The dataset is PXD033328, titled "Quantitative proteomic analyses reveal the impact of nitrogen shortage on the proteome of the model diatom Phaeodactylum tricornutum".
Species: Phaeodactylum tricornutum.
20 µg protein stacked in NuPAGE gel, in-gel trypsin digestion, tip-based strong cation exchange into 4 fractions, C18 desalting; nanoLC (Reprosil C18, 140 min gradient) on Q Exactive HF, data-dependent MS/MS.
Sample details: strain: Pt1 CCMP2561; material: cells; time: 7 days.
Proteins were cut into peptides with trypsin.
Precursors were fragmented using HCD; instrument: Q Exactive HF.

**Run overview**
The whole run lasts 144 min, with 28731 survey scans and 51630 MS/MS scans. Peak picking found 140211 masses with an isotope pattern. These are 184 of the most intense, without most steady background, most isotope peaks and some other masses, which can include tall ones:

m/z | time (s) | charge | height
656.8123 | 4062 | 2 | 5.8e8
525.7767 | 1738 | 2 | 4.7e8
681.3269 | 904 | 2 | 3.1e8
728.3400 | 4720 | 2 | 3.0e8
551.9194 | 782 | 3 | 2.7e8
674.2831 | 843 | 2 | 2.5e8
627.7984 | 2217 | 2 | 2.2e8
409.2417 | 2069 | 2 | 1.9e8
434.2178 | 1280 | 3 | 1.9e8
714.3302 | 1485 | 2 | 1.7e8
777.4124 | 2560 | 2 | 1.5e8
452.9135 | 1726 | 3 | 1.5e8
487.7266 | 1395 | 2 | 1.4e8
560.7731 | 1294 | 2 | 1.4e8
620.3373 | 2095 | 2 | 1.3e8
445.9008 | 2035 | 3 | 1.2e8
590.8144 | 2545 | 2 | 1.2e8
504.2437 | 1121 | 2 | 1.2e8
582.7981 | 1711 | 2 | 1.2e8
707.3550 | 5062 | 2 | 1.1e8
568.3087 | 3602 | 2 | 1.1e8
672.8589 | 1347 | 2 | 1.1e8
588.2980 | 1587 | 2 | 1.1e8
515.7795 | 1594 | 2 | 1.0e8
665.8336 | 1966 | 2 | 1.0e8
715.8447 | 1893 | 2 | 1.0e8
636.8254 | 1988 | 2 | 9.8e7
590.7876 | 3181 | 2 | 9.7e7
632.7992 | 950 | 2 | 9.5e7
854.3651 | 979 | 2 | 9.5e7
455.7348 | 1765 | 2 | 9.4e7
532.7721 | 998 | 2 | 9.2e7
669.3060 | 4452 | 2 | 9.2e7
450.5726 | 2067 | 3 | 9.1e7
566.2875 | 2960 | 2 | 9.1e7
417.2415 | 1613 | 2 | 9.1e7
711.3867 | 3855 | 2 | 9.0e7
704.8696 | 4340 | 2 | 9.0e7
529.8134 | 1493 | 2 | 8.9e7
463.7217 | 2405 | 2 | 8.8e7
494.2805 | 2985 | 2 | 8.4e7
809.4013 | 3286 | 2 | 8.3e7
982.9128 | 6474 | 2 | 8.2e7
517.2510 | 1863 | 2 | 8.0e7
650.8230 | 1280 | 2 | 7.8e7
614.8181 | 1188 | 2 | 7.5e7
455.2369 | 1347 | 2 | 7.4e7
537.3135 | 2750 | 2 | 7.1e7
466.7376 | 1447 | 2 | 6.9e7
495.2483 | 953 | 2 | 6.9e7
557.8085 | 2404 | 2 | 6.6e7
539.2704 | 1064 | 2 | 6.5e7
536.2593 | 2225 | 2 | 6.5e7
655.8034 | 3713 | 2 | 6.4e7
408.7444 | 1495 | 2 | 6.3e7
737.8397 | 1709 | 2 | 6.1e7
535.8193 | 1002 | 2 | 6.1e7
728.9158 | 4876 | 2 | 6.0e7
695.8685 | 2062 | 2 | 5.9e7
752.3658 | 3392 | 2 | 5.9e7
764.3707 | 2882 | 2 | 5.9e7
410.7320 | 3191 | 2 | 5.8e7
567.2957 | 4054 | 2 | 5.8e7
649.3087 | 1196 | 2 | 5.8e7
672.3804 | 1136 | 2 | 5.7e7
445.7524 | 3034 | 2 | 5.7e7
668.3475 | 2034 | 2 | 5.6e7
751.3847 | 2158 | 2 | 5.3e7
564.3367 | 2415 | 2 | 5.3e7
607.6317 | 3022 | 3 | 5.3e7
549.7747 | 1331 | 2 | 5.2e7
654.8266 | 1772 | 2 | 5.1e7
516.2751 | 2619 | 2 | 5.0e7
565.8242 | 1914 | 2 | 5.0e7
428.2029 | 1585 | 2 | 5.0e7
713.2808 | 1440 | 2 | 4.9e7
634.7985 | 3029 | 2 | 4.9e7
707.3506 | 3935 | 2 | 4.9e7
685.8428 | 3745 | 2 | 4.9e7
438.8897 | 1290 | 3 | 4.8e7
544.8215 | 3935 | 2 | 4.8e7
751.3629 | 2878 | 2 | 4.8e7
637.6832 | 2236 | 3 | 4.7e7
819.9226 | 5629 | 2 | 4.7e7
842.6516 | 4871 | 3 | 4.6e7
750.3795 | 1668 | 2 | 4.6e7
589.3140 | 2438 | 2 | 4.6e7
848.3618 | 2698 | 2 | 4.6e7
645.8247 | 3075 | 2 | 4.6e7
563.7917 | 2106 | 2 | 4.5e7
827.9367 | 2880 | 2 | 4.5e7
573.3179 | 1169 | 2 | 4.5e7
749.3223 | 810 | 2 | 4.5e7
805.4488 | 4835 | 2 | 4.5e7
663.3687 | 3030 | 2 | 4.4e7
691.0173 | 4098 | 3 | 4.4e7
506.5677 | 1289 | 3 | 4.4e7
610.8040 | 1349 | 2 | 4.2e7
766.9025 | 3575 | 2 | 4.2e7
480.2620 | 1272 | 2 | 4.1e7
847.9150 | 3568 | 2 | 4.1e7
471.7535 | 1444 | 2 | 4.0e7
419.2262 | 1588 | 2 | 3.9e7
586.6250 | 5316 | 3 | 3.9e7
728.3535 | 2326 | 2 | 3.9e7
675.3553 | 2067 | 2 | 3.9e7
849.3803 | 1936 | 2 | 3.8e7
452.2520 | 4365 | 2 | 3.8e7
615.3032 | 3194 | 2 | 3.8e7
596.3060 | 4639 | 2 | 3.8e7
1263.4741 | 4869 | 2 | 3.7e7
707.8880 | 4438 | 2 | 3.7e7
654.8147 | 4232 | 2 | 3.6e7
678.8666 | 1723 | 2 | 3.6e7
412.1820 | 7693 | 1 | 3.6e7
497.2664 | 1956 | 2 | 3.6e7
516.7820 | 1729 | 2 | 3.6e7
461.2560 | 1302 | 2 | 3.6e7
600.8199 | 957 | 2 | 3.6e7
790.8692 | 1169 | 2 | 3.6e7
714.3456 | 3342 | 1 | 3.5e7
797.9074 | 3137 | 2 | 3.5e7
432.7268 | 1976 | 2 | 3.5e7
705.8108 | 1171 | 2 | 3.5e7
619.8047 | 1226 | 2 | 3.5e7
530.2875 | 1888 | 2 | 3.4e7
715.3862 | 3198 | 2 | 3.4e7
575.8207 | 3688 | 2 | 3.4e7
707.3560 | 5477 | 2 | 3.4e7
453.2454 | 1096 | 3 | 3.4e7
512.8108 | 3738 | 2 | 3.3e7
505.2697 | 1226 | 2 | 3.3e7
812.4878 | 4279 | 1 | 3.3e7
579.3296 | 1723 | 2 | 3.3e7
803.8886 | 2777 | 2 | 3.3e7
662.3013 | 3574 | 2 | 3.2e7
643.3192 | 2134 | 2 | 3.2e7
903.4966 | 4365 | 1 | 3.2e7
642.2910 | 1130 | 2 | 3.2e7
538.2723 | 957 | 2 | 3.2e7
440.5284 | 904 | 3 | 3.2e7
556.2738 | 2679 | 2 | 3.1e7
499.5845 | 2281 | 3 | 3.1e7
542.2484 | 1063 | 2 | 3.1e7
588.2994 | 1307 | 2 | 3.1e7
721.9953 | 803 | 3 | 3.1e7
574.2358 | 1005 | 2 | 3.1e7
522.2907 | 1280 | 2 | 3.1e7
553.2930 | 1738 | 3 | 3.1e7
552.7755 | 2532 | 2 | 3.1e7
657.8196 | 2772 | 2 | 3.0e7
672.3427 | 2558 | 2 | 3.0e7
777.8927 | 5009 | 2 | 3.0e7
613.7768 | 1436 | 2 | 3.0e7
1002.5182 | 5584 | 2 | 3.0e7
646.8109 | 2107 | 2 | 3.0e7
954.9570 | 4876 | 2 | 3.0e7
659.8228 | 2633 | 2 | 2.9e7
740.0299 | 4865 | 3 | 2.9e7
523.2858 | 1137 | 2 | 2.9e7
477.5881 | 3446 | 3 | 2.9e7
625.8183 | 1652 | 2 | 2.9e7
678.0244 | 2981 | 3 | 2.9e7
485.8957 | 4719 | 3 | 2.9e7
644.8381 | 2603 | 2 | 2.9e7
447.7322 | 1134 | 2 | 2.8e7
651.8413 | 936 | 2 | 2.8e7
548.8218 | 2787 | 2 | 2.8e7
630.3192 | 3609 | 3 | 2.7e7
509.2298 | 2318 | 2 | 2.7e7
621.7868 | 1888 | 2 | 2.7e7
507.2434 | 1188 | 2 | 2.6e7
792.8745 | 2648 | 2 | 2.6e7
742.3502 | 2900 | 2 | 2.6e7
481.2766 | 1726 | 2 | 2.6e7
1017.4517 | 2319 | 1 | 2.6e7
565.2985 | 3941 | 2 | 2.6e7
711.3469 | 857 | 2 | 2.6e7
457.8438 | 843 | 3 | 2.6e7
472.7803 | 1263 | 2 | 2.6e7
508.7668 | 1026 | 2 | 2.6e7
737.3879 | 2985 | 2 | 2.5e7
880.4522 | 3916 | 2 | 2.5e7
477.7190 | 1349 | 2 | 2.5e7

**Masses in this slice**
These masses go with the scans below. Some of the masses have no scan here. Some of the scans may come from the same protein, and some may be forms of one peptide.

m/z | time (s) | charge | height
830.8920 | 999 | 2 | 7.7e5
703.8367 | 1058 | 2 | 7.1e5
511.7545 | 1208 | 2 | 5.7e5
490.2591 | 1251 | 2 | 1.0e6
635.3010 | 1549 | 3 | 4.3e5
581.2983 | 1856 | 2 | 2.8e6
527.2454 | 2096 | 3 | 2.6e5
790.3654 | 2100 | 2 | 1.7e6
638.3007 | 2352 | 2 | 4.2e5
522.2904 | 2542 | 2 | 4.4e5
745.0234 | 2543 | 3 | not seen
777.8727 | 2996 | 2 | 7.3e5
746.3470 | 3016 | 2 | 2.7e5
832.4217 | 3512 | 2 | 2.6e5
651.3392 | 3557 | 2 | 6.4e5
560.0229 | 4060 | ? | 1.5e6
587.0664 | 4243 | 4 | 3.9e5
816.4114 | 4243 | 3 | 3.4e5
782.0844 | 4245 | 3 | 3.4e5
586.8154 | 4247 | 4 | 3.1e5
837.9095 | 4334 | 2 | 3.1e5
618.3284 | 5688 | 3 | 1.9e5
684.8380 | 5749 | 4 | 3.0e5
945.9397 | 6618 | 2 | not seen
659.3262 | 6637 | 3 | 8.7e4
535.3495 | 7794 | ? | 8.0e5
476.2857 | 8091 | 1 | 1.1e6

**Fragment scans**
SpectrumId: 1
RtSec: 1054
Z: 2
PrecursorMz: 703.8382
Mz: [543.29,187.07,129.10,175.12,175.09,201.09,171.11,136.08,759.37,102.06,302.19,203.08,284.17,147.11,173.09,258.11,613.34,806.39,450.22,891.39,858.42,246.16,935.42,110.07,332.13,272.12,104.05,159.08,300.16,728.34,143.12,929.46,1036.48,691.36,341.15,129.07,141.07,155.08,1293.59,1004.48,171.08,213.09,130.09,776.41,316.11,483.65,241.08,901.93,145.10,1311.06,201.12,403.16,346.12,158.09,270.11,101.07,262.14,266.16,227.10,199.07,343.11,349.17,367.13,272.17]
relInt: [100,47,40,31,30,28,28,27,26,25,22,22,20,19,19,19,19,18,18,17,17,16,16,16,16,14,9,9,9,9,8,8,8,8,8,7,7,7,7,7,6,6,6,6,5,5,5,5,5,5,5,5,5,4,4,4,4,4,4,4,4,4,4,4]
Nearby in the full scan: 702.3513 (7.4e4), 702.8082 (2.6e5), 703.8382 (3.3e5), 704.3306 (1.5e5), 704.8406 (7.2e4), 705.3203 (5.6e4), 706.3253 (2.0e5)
Leading candidate: IGEATEDIQTSDK
Match confidence: firm
Alternative assignments: -
Assigned peaks: immonium Q 101.07; immonium E 102.06; y(1)-H2O 129.10; y(1)-NH3 130.09; a(2) 143.12; y(1) 147.11; b(2) 171.11; y(2) 262.14; b(3) 300.16; y(3) 349.17; y(4) 450.22; y(6) 691.36; y(7) 806.39; y(8) 935.42; y(9) 1036.48; y(12) 1293.59
Apparently also in the isolation window: GEEC[+57.0215]AVTDPAEAR (2+, m/z 702.81): y(1) 175.12; b(2) 187.07; y(2) 246.16; b(3) 316.11; y(5) 543.29; y(7) 759.37; y(9) 929.46

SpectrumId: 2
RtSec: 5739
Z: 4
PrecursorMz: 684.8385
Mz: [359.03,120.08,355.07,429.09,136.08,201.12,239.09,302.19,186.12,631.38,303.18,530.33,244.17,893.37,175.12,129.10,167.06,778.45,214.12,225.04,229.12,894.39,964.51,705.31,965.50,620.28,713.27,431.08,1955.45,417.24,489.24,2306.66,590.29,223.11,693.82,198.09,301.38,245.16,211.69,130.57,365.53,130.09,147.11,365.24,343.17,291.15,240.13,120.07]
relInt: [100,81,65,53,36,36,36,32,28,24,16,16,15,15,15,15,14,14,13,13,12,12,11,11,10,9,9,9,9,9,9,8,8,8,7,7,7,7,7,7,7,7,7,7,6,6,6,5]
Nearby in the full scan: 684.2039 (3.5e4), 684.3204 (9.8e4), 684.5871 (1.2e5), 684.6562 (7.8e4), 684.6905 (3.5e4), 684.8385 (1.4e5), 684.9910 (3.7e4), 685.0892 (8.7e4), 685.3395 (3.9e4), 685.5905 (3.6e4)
Leading candidate: GDDKEHQGTIVGFAGSTADAFTLLER picked at isotope +1
Match confidence: tentative
Alternative assignments: -
Assigned peaks: immonium F 120.08; y(1) 175.12; y(3) 417.24; y(4) 530.33; y(5) 631.38; y(6) 778.45; y(8) 964.51

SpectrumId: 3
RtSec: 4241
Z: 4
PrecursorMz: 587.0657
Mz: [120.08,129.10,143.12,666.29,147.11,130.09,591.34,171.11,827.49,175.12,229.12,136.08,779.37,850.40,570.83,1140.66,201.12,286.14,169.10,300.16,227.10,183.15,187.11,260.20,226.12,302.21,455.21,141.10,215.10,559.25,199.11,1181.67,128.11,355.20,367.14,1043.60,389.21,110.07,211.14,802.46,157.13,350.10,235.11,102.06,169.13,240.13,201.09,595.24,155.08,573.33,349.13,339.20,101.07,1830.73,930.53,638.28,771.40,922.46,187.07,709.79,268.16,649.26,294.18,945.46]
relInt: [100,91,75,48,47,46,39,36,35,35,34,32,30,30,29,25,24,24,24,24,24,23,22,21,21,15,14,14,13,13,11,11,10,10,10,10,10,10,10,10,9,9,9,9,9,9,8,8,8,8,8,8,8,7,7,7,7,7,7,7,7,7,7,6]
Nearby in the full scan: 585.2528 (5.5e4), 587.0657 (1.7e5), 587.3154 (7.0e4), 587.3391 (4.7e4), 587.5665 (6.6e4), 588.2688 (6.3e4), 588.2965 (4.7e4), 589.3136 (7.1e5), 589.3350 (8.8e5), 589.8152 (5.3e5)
Leading candidate: NDHIDALAVDVPEKPEEVILK picked at isotope +1
Match confidence: good
Alternative assignments: -
Assigned peaks: immonium E 102.06; immonium H 110.07; y(1)-H2O 129.10; y(1)-NH3 130.09; y(1) 147.11; y(2) 260.20; int(AVD) 286.14; int(IDA) 300.16; b(3)-H2O 349.13; int(PEK) 355.20; b(3) 367.14; int(PEEV) 455.21; y(10)++ 591.34; b(5) 595.24; a(6) 638.28; b(6)-NH3 649.26; b(6) 666.29; b(7) 779.37; y(7) 827.49; b(8) 850.40; y(10) 1181.67

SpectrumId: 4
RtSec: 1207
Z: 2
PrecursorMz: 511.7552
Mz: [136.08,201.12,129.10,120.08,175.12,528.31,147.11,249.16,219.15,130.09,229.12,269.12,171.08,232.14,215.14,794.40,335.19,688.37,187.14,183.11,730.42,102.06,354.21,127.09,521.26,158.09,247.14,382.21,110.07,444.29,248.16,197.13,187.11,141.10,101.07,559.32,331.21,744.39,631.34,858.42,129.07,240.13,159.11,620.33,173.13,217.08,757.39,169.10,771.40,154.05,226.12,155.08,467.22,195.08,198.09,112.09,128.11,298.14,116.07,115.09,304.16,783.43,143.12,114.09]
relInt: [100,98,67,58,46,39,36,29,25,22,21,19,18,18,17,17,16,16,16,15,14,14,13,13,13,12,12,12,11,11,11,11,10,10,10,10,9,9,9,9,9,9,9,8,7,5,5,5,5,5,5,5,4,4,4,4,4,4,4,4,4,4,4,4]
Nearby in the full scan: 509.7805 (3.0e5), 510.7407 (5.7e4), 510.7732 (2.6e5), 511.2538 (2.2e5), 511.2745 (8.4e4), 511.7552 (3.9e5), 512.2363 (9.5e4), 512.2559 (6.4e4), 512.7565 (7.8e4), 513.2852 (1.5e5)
Leading candidate: DLSSVADSTK
Match confidence: firm
Alternative assignments: -
Assigned peaks: y(1)-H2O 129.10; y(1)-NH3 130.09; y(1) 147.11; a(2) 201.12; b(2) 229.12; y(2) 248.16; b(3)-H2O 298.14; y(3) 335.19; y(5) 521.26; y(6) 620.33; y(8) 794.40

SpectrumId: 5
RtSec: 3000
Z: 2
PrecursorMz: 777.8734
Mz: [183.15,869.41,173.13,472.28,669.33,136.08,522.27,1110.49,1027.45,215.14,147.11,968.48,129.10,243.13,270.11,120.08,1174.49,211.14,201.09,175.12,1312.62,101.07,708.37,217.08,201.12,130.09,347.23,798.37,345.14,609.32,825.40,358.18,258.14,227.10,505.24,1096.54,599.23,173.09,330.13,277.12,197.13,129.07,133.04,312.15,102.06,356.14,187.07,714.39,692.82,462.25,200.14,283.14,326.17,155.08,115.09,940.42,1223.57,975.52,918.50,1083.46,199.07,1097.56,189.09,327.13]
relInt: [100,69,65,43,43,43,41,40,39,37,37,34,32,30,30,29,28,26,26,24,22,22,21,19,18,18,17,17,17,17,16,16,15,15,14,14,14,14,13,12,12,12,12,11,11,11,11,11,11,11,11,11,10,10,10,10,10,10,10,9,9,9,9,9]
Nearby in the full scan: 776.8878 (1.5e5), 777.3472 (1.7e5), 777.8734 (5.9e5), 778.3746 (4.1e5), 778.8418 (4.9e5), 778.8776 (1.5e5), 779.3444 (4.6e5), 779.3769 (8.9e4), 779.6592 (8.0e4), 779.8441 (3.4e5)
Leading candidate: LESEQVAEFPSYR
Match confidence: firm
Alternative assignments: -
Assigned peaks: immonium Q 101.07; immonium E 102.06; immonium F 120.08; immonium Y 136.08; y(1) 175.12; a(2) 215.14; b(2) 243.13; b(3)-H2O 312.15; int(SEQ-H2O) 327.13; int(SEQ) 345.14; y(4)-NH3 505.24; y(4) 522.27; y(5) 669.33; y(6) 798.37; y(7) 869.41; y(8) 968.48; y(9) 1096.54; y(11) 1312.62

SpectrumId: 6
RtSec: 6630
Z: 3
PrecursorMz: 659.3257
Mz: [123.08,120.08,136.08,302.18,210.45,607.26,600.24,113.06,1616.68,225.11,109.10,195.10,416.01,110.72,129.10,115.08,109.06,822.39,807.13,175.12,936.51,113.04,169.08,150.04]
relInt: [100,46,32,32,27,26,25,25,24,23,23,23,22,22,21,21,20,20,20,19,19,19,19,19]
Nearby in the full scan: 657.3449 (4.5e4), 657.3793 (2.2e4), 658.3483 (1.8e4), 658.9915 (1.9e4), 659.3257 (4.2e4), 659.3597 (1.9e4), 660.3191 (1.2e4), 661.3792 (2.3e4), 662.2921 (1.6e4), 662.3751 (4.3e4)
Leading candidate: unassigned

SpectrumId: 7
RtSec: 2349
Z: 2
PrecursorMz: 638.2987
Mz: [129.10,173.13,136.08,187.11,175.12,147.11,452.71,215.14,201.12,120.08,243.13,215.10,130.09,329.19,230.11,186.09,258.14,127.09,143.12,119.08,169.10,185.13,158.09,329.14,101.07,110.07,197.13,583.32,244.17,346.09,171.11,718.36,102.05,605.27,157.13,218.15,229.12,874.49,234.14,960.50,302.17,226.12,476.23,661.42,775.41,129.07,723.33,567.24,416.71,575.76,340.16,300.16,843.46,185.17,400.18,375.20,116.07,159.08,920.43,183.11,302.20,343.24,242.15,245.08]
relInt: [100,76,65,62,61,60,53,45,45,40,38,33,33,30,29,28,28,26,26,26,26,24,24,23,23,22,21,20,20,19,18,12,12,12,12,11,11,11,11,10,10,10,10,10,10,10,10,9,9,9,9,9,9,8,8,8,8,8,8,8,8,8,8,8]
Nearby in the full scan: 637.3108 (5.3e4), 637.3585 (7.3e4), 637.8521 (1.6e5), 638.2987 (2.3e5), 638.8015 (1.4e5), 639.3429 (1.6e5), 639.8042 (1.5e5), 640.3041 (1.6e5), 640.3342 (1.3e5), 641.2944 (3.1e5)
Leading candidate: VDDDLLEEEAK
Match confidence: good
Alternative assignments: -
Assigned peaks: immonium E 102.05; y(1)-H2O 129.10; y(1)-NH3 130.09; y(1) 147.11; a(2) 187.11; y(2)-NH3 201.12; b(2) 215.10; y(2) 218.15; y(4) 476.23; y(5) 605.27; y(6) 718.36

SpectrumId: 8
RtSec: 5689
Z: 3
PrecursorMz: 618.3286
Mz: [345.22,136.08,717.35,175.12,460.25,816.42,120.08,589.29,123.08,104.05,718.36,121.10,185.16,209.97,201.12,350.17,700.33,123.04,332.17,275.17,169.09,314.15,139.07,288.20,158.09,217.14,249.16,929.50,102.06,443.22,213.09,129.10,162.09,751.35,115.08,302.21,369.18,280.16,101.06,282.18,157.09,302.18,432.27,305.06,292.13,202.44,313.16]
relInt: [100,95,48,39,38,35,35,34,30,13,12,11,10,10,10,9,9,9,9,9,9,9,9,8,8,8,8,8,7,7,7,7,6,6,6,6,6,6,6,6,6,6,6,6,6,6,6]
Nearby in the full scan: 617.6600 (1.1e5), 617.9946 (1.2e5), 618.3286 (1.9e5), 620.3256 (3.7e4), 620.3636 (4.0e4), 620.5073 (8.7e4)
Leading candidate: unknown

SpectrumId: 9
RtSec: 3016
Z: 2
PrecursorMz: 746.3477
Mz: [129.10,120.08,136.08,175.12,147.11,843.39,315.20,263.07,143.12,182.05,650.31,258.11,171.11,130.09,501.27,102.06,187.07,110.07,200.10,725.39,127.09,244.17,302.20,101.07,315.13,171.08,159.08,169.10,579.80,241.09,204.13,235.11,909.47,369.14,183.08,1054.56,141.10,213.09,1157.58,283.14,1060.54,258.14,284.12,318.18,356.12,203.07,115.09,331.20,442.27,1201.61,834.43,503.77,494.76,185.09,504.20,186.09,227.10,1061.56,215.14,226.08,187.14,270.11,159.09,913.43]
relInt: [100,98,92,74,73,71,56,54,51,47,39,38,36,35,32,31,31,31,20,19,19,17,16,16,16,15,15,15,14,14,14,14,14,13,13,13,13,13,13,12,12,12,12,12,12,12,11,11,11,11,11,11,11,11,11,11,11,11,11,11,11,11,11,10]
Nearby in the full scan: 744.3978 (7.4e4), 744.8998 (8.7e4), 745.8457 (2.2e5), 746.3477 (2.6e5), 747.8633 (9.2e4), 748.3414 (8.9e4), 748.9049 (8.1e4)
Leading candidate: DM[+15.9949]APPEGSIFDPAK picked at isotope +1
Match confidence: fair
Alternative assignments: -
Assigned peaks: immonium E 102.06; immonium F 120.08; y(1)-H2O 129.10; y(1)-NH3 130.09; y(1) 147.11; int(GSI) 258.14; b(2) 263.07; b(3)-CH4SO 270.11; int(PEG) 284.12; y(3) 315.20; y(8) 834.43; y(10) 1060.54; y(11) 1157.58

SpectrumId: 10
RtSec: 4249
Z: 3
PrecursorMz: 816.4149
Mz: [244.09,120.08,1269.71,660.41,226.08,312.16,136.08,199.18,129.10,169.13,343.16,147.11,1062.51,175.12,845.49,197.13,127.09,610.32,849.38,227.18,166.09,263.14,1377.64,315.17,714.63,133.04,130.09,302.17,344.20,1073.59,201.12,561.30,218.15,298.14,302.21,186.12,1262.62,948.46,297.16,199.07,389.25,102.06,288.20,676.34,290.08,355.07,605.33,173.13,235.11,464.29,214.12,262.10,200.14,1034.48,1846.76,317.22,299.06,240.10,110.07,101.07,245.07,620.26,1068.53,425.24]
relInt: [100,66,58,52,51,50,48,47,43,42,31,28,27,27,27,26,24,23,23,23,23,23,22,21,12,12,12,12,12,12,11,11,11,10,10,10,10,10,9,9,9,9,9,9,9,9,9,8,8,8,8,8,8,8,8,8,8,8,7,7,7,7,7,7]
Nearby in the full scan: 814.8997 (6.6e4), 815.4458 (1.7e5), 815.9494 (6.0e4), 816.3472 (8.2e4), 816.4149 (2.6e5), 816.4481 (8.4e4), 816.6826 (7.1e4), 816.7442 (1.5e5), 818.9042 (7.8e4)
Leading candidate: ILC[+57.0215]EQQALIDSLNVDESEKNK picked at isotope +1
Match confidence: good
Alternative assignments: -
Assigned peaks: immonium Q 101.07; immonium E 102.06; y(1)-H2O 129.10; y(1)-NH3 130.09; immonium C(cam) 133.04; y(1) 147.11; a(2) 199.18; b(2) 227.18; y(3) 389.25; y(5) 605.33; y(8) 948.46; y(9) 1062.51; y(11) 1262.62; y(12) 1377.64

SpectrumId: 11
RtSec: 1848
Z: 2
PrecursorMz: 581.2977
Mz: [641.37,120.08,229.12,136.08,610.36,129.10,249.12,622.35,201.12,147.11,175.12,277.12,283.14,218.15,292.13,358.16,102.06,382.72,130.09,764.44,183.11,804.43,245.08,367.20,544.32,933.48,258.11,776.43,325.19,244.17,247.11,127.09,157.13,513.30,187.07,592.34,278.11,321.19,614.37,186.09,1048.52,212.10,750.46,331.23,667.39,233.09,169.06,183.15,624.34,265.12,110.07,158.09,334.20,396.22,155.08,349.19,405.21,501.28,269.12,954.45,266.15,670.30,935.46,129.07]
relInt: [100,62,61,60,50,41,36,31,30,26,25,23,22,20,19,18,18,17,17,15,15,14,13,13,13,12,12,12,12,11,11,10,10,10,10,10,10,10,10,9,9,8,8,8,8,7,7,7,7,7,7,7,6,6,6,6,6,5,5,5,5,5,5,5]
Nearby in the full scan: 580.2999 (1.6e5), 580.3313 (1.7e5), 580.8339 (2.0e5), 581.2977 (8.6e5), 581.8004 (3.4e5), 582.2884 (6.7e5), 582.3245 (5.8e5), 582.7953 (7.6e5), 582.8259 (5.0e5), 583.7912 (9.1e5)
Leading candidate: LDEYPGQLAR
Match confidence: firm
Alternative assignments: -
Assigned peaks: immonium E 102.06; immonium Y 136.08; y(1)-NH3 158.09; y(1) 175.12; a(2) 201.12; b(2) 229.12; int(PGQ) 283.14; y(6)++ 321.19; b(3) 358.16; int(PGQL) 396.22; y(5) 544.32; y(6)-NH3 624.34; y(6) 641.37; y(7) 804.43; y(8) 933.48; y(9) 1048.52

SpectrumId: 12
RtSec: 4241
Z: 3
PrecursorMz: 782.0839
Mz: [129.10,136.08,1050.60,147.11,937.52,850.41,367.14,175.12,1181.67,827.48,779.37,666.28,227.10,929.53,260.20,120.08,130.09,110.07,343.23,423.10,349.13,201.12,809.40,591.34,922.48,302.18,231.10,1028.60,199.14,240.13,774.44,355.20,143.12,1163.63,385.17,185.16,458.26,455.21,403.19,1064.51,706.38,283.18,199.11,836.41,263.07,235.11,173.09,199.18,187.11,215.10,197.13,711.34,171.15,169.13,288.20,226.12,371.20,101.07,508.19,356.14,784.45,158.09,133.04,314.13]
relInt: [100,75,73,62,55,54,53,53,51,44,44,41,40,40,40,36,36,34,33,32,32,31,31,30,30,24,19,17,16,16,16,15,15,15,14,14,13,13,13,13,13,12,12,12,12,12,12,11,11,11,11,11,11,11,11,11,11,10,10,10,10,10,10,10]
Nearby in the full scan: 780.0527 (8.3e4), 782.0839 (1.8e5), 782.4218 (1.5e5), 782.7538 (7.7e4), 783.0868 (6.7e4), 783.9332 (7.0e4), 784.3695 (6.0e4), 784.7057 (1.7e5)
Leading candidate: NDHIDALAVDVPEKPEEVILK
Match confidence: good
Alternative assignments: -
Assigned peaks: immonium H 110.07; y(1)-H2O 129.10; y(1)-NH3 130.09; y(1) 147.11; y(2) 260.20; b(3)-H2O 349.13; int(PEK) 355.20; int(PEE) 356.14; b(3) 367.14; int(PEEV) 455.21; y(10)++ 591.34; b(6) 666.28; y(14)-H2O++ 774.44; b(7) 779.37; y(7) 827.48; b(8) 850.41; b(10) 1064.51; y(10) 1181.67
Apparently also in the isolation window: M[+15.9949]DC[+57.0215]LVATLSVDPVK (2+, m/z 782.39): b(2) 263.07; y(3) 343.23; b(3) 423.10; y(9) 929.53; y(10) 1028.60

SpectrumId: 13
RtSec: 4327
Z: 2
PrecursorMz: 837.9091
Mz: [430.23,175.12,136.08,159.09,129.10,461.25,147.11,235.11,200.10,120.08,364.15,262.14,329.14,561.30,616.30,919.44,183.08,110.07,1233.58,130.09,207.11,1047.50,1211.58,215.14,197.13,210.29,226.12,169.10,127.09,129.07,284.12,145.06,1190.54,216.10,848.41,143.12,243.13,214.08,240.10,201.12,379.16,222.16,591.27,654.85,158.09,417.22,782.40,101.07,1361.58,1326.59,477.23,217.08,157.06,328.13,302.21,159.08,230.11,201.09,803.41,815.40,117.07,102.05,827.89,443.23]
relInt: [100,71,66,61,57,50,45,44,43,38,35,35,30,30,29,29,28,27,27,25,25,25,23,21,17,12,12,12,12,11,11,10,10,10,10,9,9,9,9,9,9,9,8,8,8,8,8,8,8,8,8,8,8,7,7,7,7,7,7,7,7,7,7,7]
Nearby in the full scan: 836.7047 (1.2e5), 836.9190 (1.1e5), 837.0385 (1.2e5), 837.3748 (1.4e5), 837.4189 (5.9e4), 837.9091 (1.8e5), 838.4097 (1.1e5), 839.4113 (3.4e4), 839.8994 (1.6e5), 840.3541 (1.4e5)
Leading candidate: AQELWQATADSLEGR
Match confidence: firm
Alternative assignments: -
Assigned peaks: immonium Q 101.07; immonium E 102.05; y(1)-NH3 158.09; immonium W 159.09; y(1) 175.12; b(2)-NH3 183.08; b(2) 200.10; b(3) 329.14; y(5) 561.30; y(8) 848.41; y(9) 919.44; y(10) 1047.50; y(11) 1233.58

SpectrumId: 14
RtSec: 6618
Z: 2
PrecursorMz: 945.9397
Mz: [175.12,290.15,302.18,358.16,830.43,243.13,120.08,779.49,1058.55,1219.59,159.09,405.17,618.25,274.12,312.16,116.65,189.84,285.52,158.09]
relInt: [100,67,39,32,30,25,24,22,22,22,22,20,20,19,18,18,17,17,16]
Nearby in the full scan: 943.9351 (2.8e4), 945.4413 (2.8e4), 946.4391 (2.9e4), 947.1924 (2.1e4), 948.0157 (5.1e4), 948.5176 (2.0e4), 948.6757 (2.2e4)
Leading candidate: LEDWQC[+57.0215]DILQAIDDR picked at isotope +1
Match confidence: firm
Alternative assignments: -
Assigned peaks: y(1)-NH3 158.09; immonium W 159.09; y(1) 175.12; b(2) 243.13; y(2) 290.15; b(3) 358.16; y(3) 405.17; y(7) 830.43; y(9) 1058.55

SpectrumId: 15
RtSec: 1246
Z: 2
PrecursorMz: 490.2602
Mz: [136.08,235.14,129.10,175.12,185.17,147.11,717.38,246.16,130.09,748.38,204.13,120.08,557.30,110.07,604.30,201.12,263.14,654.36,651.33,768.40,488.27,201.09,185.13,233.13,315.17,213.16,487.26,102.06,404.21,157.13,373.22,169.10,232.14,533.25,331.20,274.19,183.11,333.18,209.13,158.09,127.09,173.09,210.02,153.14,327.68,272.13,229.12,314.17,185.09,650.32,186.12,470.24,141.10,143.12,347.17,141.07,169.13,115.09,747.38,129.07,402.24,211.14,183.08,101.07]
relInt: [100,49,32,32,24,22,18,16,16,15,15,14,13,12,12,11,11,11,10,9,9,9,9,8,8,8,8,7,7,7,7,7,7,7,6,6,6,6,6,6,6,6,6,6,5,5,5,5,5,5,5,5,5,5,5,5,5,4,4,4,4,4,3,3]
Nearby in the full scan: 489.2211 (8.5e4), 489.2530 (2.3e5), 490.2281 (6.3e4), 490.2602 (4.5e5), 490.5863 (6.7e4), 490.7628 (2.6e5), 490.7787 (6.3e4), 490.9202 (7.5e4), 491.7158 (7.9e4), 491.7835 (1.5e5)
Leading candidate: YVIAEAEGK
Match confidence: firm
Alternative assignments: -
Assigned peaks: immonium E 102.06; y(1)-H2O 129.10; y(1)-NH3 130.09; immonium Y 136.08; y(1) 147.11; y(2)-H2O 186.12; y(2) 204.13; a(2) 235.14; b(2) 263.14; int(AEA) 272.13; int(IAE) 314.17; y(3)-H2O 315.17; y(3) 333.18; y(4) 404.21; y(5) 533.25; y(6) 604.30; y(7) 717.38

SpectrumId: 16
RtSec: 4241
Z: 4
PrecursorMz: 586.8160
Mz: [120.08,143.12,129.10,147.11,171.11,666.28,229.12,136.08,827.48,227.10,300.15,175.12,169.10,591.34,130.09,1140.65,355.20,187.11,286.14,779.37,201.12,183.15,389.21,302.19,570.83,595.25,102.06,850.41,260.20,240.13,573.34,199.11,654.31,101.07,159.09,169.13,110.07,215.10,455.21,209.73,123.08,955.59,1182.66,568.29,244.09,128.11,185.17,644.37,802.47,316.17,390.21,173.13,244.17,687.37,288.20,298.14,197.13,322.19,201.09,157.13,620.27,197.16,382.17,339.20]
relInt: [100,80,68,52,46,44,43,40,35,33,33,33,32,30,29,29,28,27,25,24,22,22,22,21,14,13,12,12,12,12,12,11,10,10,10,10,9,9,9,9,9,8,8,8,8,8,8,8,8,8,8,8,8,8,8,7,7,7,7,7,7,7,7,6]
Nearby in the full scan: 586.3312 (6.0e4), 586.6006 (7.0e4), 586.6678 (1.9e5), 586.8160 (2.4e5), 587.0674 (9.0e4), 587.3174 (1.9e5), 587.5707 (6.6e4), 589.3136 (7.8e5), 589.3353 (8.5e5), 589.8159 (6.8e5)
The same neutral mass as scan 12, at another charge and at about the same time. Shared peaks include scan 12's b(6), b(7), b(8), y(1), y(2), y(7) and y(10)++.
Leading candidate: NDHIDALAVDVPEKPEEVILK
Match confidence: good
Alternative assignments: -
Assigned peaks: immonium E 102.06; immonium H 110.07; y(1)-H2O 129.10; y(1)-NH3 130.09; y(1) 147.11; y(2) 260.20; int(AVD) 286.14; int(IDA) 300.15; int(PEK) 355.20; int(PEEV) 455.21; y(10)++ 591.34; b(5) 595.25; b(6) 666.28; b(7) 779.37; y(7) 827.48; b(8) 850.41; y(8) 955.59

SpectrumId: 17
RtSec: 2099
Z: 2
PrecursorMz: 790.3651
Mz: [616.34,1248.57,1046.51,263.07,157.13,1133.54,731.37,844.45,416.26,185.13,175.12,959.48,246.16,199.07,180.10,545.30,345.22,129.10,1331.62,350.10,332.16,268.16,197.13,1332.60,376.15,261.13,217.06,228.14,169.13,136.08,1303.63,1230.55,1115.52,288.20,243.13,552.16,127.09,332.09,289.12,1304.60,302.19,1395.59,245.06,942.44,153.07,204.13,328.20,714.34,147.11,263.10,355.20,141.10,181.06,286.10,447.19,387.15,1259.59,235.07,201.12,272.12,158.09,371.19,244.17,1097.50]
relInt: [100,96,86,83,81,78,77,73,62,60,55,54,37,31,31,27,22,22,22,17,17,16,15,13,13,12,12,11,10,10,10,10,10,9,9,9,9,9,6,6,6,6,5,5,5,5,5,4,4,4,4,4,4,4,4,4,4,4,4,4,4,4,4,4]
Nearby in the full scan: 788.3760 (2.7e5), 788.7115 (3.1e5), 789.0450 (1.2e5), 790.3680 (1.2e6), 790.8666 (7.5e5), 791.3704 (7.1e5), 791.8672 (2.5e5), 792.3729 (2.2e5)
Leading candidate: ALM[+15.9949]DSSDLDAEAVAR
Match confidence: firm
Alternative assignments: -
Assigned peaks: a(2) 157.13; y(1)-NH3 158.09; y(1) 175.12; b(2) 185.13; int(M[+15.9949]D-CO) 235.07; y(2) 246.16; int(LM[+15.9949]) 261.13; int(M[+15.9949]D) 263.07; b(3)-CH4SO 268.16; int(AEA) 272.12; y(3)-NH3 328.20; int(M[+15.9949]DS-H2O) 332.09; b(3) 332.16; y(3) 345.22; int(M[+15.9949]DS) 350.10; int(AEAV) 371.19; int(LM[+15.9949]D) 376.15; int(DAEA) 387.15; y(4) 416.26; b(4) 447.19; y(5) 545.30; y(6) 616.34; y(7)-NH3 714.34; y(7) 731.37; y(8) 844.45; y(9)-NH3 942.44; y(9) 959.48; y(10) 1046.51; y(11)-H2O 1115.52; y(11) 1133.54; y(12)-H2O 1230.55; y(12) 1248.57; y(13) 1395.59

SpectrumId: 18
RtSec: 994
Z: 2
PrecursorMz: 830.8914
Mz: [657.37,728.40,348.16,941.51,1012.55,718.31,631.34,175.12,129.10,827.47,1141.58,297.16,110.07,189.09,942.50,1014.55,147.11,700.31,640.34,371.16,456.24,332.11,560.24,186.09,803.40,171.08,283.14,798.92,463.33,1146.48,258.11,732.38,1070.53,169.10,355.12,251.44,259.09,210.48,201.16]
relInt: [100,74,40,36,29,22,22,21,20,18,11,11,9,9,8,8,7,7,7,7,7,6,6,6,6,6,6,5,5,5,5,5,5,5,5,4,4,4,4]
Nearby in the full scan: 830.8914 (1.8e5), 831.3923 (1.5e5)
Leading candidate: STSDEEANVAPGQTVR
Match confidence: firm
Alternative assignments: -
Assigned peaks: int(AP) 169.10; b(2)-H2O 171.08; y(1) 175.12; int(AN) 186.09; b(2) 189.09; b(3)-H2O 258.11; int(PGQ) 283.14; int(SDE) 332.11; y(6)-NH3 640.34; y(6) 657.37; y(7) 728.40; y(8) 827.47; y(9) 941.51; y(10) 1012.55; y(11) 1141.58

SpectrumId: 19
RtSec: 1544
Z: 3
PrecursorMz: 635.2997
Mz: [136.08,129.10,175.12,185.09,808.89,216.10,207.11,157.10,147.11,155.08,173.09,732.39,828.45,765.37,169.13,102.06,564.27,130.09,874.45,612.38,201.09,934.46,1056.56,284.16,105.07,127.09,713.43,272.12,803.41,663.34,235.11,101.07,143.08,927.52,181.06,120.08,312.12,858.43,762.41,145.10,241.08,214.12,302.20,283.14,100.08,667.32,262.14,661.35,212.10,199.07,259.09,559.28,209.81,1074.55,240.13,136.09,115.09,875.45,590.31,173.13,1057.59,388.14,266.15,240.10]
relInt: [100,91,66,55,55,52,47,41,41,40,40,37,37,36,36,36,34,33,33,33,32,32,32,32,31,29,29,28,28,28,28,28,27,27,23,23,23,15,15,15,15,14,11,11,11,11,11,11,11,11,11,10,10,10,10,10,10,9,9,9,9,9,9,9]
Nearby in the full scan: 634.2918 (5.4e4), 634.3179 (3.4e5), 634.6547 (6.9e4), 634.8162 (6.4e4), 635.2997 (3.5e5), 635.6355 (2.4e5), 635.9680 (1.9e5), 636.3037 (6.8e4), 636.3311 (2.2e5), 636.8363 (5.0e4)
Leading candidate: ATQEAAEEEAAAAAAEKDK
Match confidence: firm
Alternative assignments: -
Assigned peaks: immonium Q 101.07; immonium E 102.06; y(1)-H2O 129.10; y(1)-NH3 130.09; a(2) 145.10; y(1) 147.11; b(2)-H2O 155.08; b(2) 173.09; y(2) 262.14; b(3)-H2O 283.14; y(5) 590.31; y(6) 661.35; y(7) 732.39; y(8) 803.41; y(9) 874.45; y(11) 1074.55

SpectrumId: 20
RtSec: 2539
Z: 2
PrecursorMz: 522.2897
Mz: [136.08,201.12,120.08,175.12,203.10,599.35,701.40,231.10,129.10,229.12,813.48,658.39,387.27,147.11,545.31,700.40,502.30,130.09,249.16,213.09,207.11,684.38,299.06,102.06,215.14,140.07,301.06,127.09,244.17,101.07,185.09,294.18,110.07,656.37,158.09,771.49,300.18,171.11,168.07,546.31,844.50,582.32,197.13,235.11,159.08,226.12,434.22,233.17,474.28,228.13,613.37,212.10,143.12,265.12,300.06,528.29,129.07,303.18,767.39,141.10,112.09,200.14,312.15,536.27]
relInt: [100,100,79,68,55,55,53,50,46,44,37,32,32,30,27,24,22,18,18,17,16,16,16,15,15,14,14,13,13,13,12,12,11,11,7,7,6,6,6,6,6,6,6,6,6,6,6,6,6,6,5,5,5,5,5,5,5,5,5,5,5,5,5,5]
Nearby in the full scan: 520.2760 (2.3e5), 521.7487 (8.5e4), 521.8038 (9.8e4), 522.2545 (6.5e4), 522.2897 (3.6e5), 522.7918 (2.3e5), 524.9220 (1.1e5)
Leading candidate: TEITPDVLR
Match confidence: firm
Alternative assignments: -
Assigned peaks: immonium E 102.06; immonium R-NH3 112.09; y(1)-NH3 158.09; y(1) 175.12; a(2) 203.10; b(2)-H2O 213.09; b(2) 231.10; y(5)++ 300.18; int(PDV) 312.15; y(3) 387.27; y(4) 502.30; y(5)-NH3 582.32; y(5) 599.35; y(6) 700.40; y(7) 813.48

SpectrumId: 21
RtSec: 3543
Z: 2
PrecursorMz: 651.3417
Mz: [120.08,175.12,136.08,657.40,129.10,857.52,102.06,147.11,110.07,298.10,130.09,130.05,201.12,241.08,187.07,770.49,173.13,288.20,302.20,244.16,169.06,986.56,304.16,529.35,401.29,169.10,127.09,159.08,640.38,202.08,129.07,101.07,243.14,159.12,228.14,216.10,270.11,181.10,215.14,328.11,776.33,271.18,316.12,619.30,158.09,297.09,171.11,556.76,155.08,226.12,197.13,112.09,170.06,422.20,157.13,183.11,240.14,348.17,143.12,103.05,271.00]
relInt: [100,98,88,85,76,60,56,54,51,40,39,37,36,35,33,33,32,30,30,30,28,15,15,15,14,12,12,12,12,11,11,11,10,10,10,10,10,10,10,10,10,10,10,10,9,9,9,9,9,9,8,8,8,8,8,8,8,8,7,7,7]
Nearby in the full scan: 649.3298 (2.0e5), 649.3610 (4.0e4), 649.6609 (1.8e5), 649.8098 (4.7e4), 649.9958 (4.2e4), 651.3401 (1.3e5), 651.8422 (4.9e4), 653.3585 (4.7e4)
Leading candidate: EGEESLQQILR
Match confidence: firm
Alternative assignments: -
Assigned peaks: immonium Q 101.07; a(1) 102.06; immonium R-NH3 112.09; y(1)-NH3 158.09; a(2) 159.08; b(2)-H2O 169.06; y(1) 175.12; b(2) 187.07; y(2)-NH3 271.18; y(2) 288.20; b(3)-H2O 298.10; b(3) 316.12; y(3) 401.29; y(4) 529.35; y(5)-NH3 640.38; y(5) 657.40; y(6) 770.49; y(7) 857.52; y(8) 986.56

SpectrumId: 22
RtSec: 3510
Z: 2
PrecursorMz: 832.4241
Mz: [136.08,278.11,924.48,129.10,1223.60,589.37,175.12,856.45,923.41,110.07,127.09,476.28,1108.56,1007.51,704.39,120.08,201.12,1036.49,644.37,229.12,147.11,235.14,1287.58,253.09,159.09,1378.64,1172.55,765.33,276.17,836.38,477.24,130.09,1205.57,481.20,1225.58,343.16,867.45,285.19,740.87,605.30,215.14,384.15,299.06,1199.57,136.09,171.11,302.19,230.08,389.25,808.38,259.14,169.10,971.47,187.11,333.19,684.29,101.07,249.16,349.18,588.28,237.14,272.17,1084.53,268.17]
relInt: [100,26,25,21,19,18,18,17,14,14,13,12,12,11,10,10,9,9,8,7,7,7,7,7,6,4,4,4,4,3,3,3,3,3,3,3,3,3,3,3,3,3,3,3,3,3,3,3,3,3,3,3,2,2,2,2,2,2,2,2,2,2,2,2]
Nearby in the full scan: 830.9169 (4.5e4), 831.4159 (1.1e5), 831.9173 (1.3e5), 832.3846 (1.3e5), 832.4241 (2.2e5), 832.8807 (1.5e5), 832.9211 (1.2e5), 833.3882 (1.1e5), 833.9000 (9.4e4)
Leading candidate: DIVHDIDPDTGLPTR
Match confidence: good
Alternative assignments: -
Assigned peaks: immonium H 110.07; y(1) 175.12; a(2) 201.12; b(2) 229.12; y(2)-NH3 259.14; y(2) 276.17; y(6) 644.37; b(7) 808.38; y(8) 856.45; y(9) 971.47

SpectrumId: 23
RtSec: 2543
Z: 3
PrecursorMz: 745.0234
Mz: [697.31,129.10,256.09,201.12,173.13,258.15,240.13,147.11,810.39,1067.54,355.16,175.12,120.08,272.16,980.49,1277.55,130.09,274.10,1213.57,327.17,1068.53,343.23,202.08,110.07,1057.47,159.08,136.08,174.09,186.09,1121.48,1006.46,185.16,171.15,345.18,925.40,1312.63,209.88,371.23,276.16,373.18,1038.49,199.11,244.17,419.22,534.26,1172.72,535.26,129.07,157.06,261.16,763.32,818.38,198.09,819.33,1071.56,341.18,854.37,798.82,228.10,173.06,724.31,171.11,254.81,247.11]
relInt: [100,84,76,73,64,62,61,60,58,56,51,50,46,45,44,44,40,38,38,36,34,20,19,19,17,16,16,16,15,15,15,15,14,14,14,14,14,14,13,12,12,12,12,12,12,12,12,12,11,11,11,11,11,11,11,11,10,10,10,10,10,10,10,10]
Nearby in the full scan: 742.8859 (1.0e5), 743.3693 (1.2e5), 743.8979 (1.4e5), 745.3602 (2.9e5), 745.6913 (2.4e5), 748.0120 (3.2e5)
Leading candidate: N[+0.9840]GTVVQGTVVGVDSTM[+15.9949]NC[+57.0215]HLK
Match confidence: good
Alternative assignments: -
Assigned peaks: immonium H 110.07; y(1)-H2O 129.10; y(1)-NH3 130.09; y(1) 147.11; b(2) 173.06; int(GTV-H2O) 240.13; b(3)-H2O 256.09; int(GTV) 258.15; b(3) 274.10; a(4) 345.18; b(4)-H2O 355.16; b(4) 373.18; y(6) 818.38; y(18)++ 980.49; y(8) 1006.46; y(9)-CH4SO 1057.47; y(9) 1121.48; y(11)-CH4SO 1213.57; y(11) 1277.55; y(12)-CH4SO 1312.63

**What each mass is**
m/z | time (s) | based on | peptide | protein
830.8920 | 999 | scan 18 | STSDEEANVAPGQTVR | Threonylcarbamoyl-AMP synthase (A0A8J9TZ94)
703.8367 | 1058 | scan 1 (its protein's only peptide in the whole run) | IGEATEDIQTSDK | Pre-mRNA-splicing factor ISY1 (A0A8J9X8W5) (rests on one peptide)
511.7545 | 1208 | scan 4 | DLSSVADSTK | Threonylcarbamoyl-AMP synthase (A0A8J9TZ94)
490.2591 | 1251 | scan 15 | YVIAEAEGK | Helicase ATP-binding domain-containing protein (B7G3A5)
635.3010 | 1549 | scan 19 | ATQEAAEEEAAAAAAEKDK | Helicase ATP-binding domain-containing protein (B7G3A5)
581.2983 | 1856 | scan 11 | LDEYPGQLAR | Uncharacterized protein (B5Y3Y0)
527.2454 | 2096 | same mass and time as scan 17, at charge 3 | ALM[+15.9949]DSSDLDAEAVAR | Uncharacterized protein (B5Y3Y0)
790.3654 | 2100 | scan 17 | ALM[+15.9949]DSSDLDAEAVAR | Uncharacterized protein (B5Y3Y0)
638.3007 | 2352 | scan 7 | VDDDLLEEEAK | BTB domain-containing protein (A0A8J9X6X2)
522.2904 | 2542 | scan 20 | TEITPDVLR | BTB domain-containing protein (A0A8J9X6X2)
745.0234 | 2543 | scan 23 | N[+0.9840]GTVVQGTVVGVDSTM[+15.9949]NC[+57.0215]HLK | Sm domain-containing protein (A0A8J9T077)
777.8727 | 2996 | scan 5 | LESEQVAEFPSYR | Helicase ATP-binding domain-containing protein (B7G3A5)
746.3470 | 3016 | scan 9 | DM[+15.9949]APPEGSIFDPAK picked at isotope +1 (uncertain) | Helicase ATP-binding domain-containing protein (B7G3A5), if the peptide is right
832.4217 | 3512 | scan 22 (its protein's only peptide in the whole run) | DIVHDIDPDTGLPTR | ZDS (rests on one peptide)
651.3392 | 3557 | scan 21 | EGEESLQQILR | Helicase ATP-binding domain-containing protein (B7G3A5)
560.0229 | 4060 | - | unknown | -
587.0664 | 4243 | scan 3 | NDHIDALAVDVPEKPEEVILK picked at isotope +1 | Helicase ATP-binding domain-containing protein (B7G3A5)
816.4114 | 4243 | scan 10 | ILC[+57.0215]EQQALIDSLNVDESEKNK picked at isotope +1 | Helicase ATP-binding domain-containing protein (B7G3A5)
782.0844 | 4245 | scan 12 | NDHIDALAVDVPEKPEEVILK | Helicase ATP-binding domain-containing protein (B7G3A5)
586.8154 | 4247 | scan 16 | NDHIDALAVDVPEKPEEVILK | Helicase ATP-binding domain-containing protein (B7G3A5)
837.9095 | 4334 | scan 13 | AQELWQATADSLEGR | Threonylcarbamoyl-AMP synthase (A0A8J9TZ94)
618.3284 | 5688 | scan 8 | unknown | -
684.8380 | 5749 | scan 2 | GDDKEHQGTIVGFAGSTADAFTLLER picked at isotope +1 (uncertain) | Uncharacterized protein (B5Y3Y0), if the peptide is right
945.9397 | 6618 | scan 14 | LEDWQC[+57.0215]DILQAIDDR picked at isotope +1 | Helicase ATP-binding domain-containing protein (B7G3A5)
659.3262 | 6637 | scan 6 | unknown | -
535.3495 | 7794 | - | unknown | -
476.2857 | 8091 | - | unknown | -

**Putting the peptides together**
- Scans 3, 5, 10, 12, 14, 15, 16, 19 and 21: 7 peptides of Helicase ATP-binding domain-containing protein (PHATRDRAFT_47412, B7G3A5). These scans cover residues 120-138, 348-362, 525-545, 557-565, 725-737, 1098-1108 and 1132-1152 of its 1256 residues. Scan 9 may belong here too.
- Scans 4, 13 and 18: 3 peptides of Threonylcarbamoyl-AMP synthase (PTTT1_LOCUS51910, A0A8J9TZ94). These scans cover residues 63-77, 225-240 and 292-301 of its 357 residues.
- Scans 7 and 20: 2 peptides of BTB domain-containing protein (PTTT1_LOCUS49636, A0A8J9X6X2). These scans cover residues 250-258 and 269-279 of its 378 residues.
- Scans 11 and 17: 2 peptides of Uncharacterized protein (PHATR_21135, B5Y3Y0). These scans cover residues 58-67 and 129-143 of its 174 residues. Scan 2 may belong here too.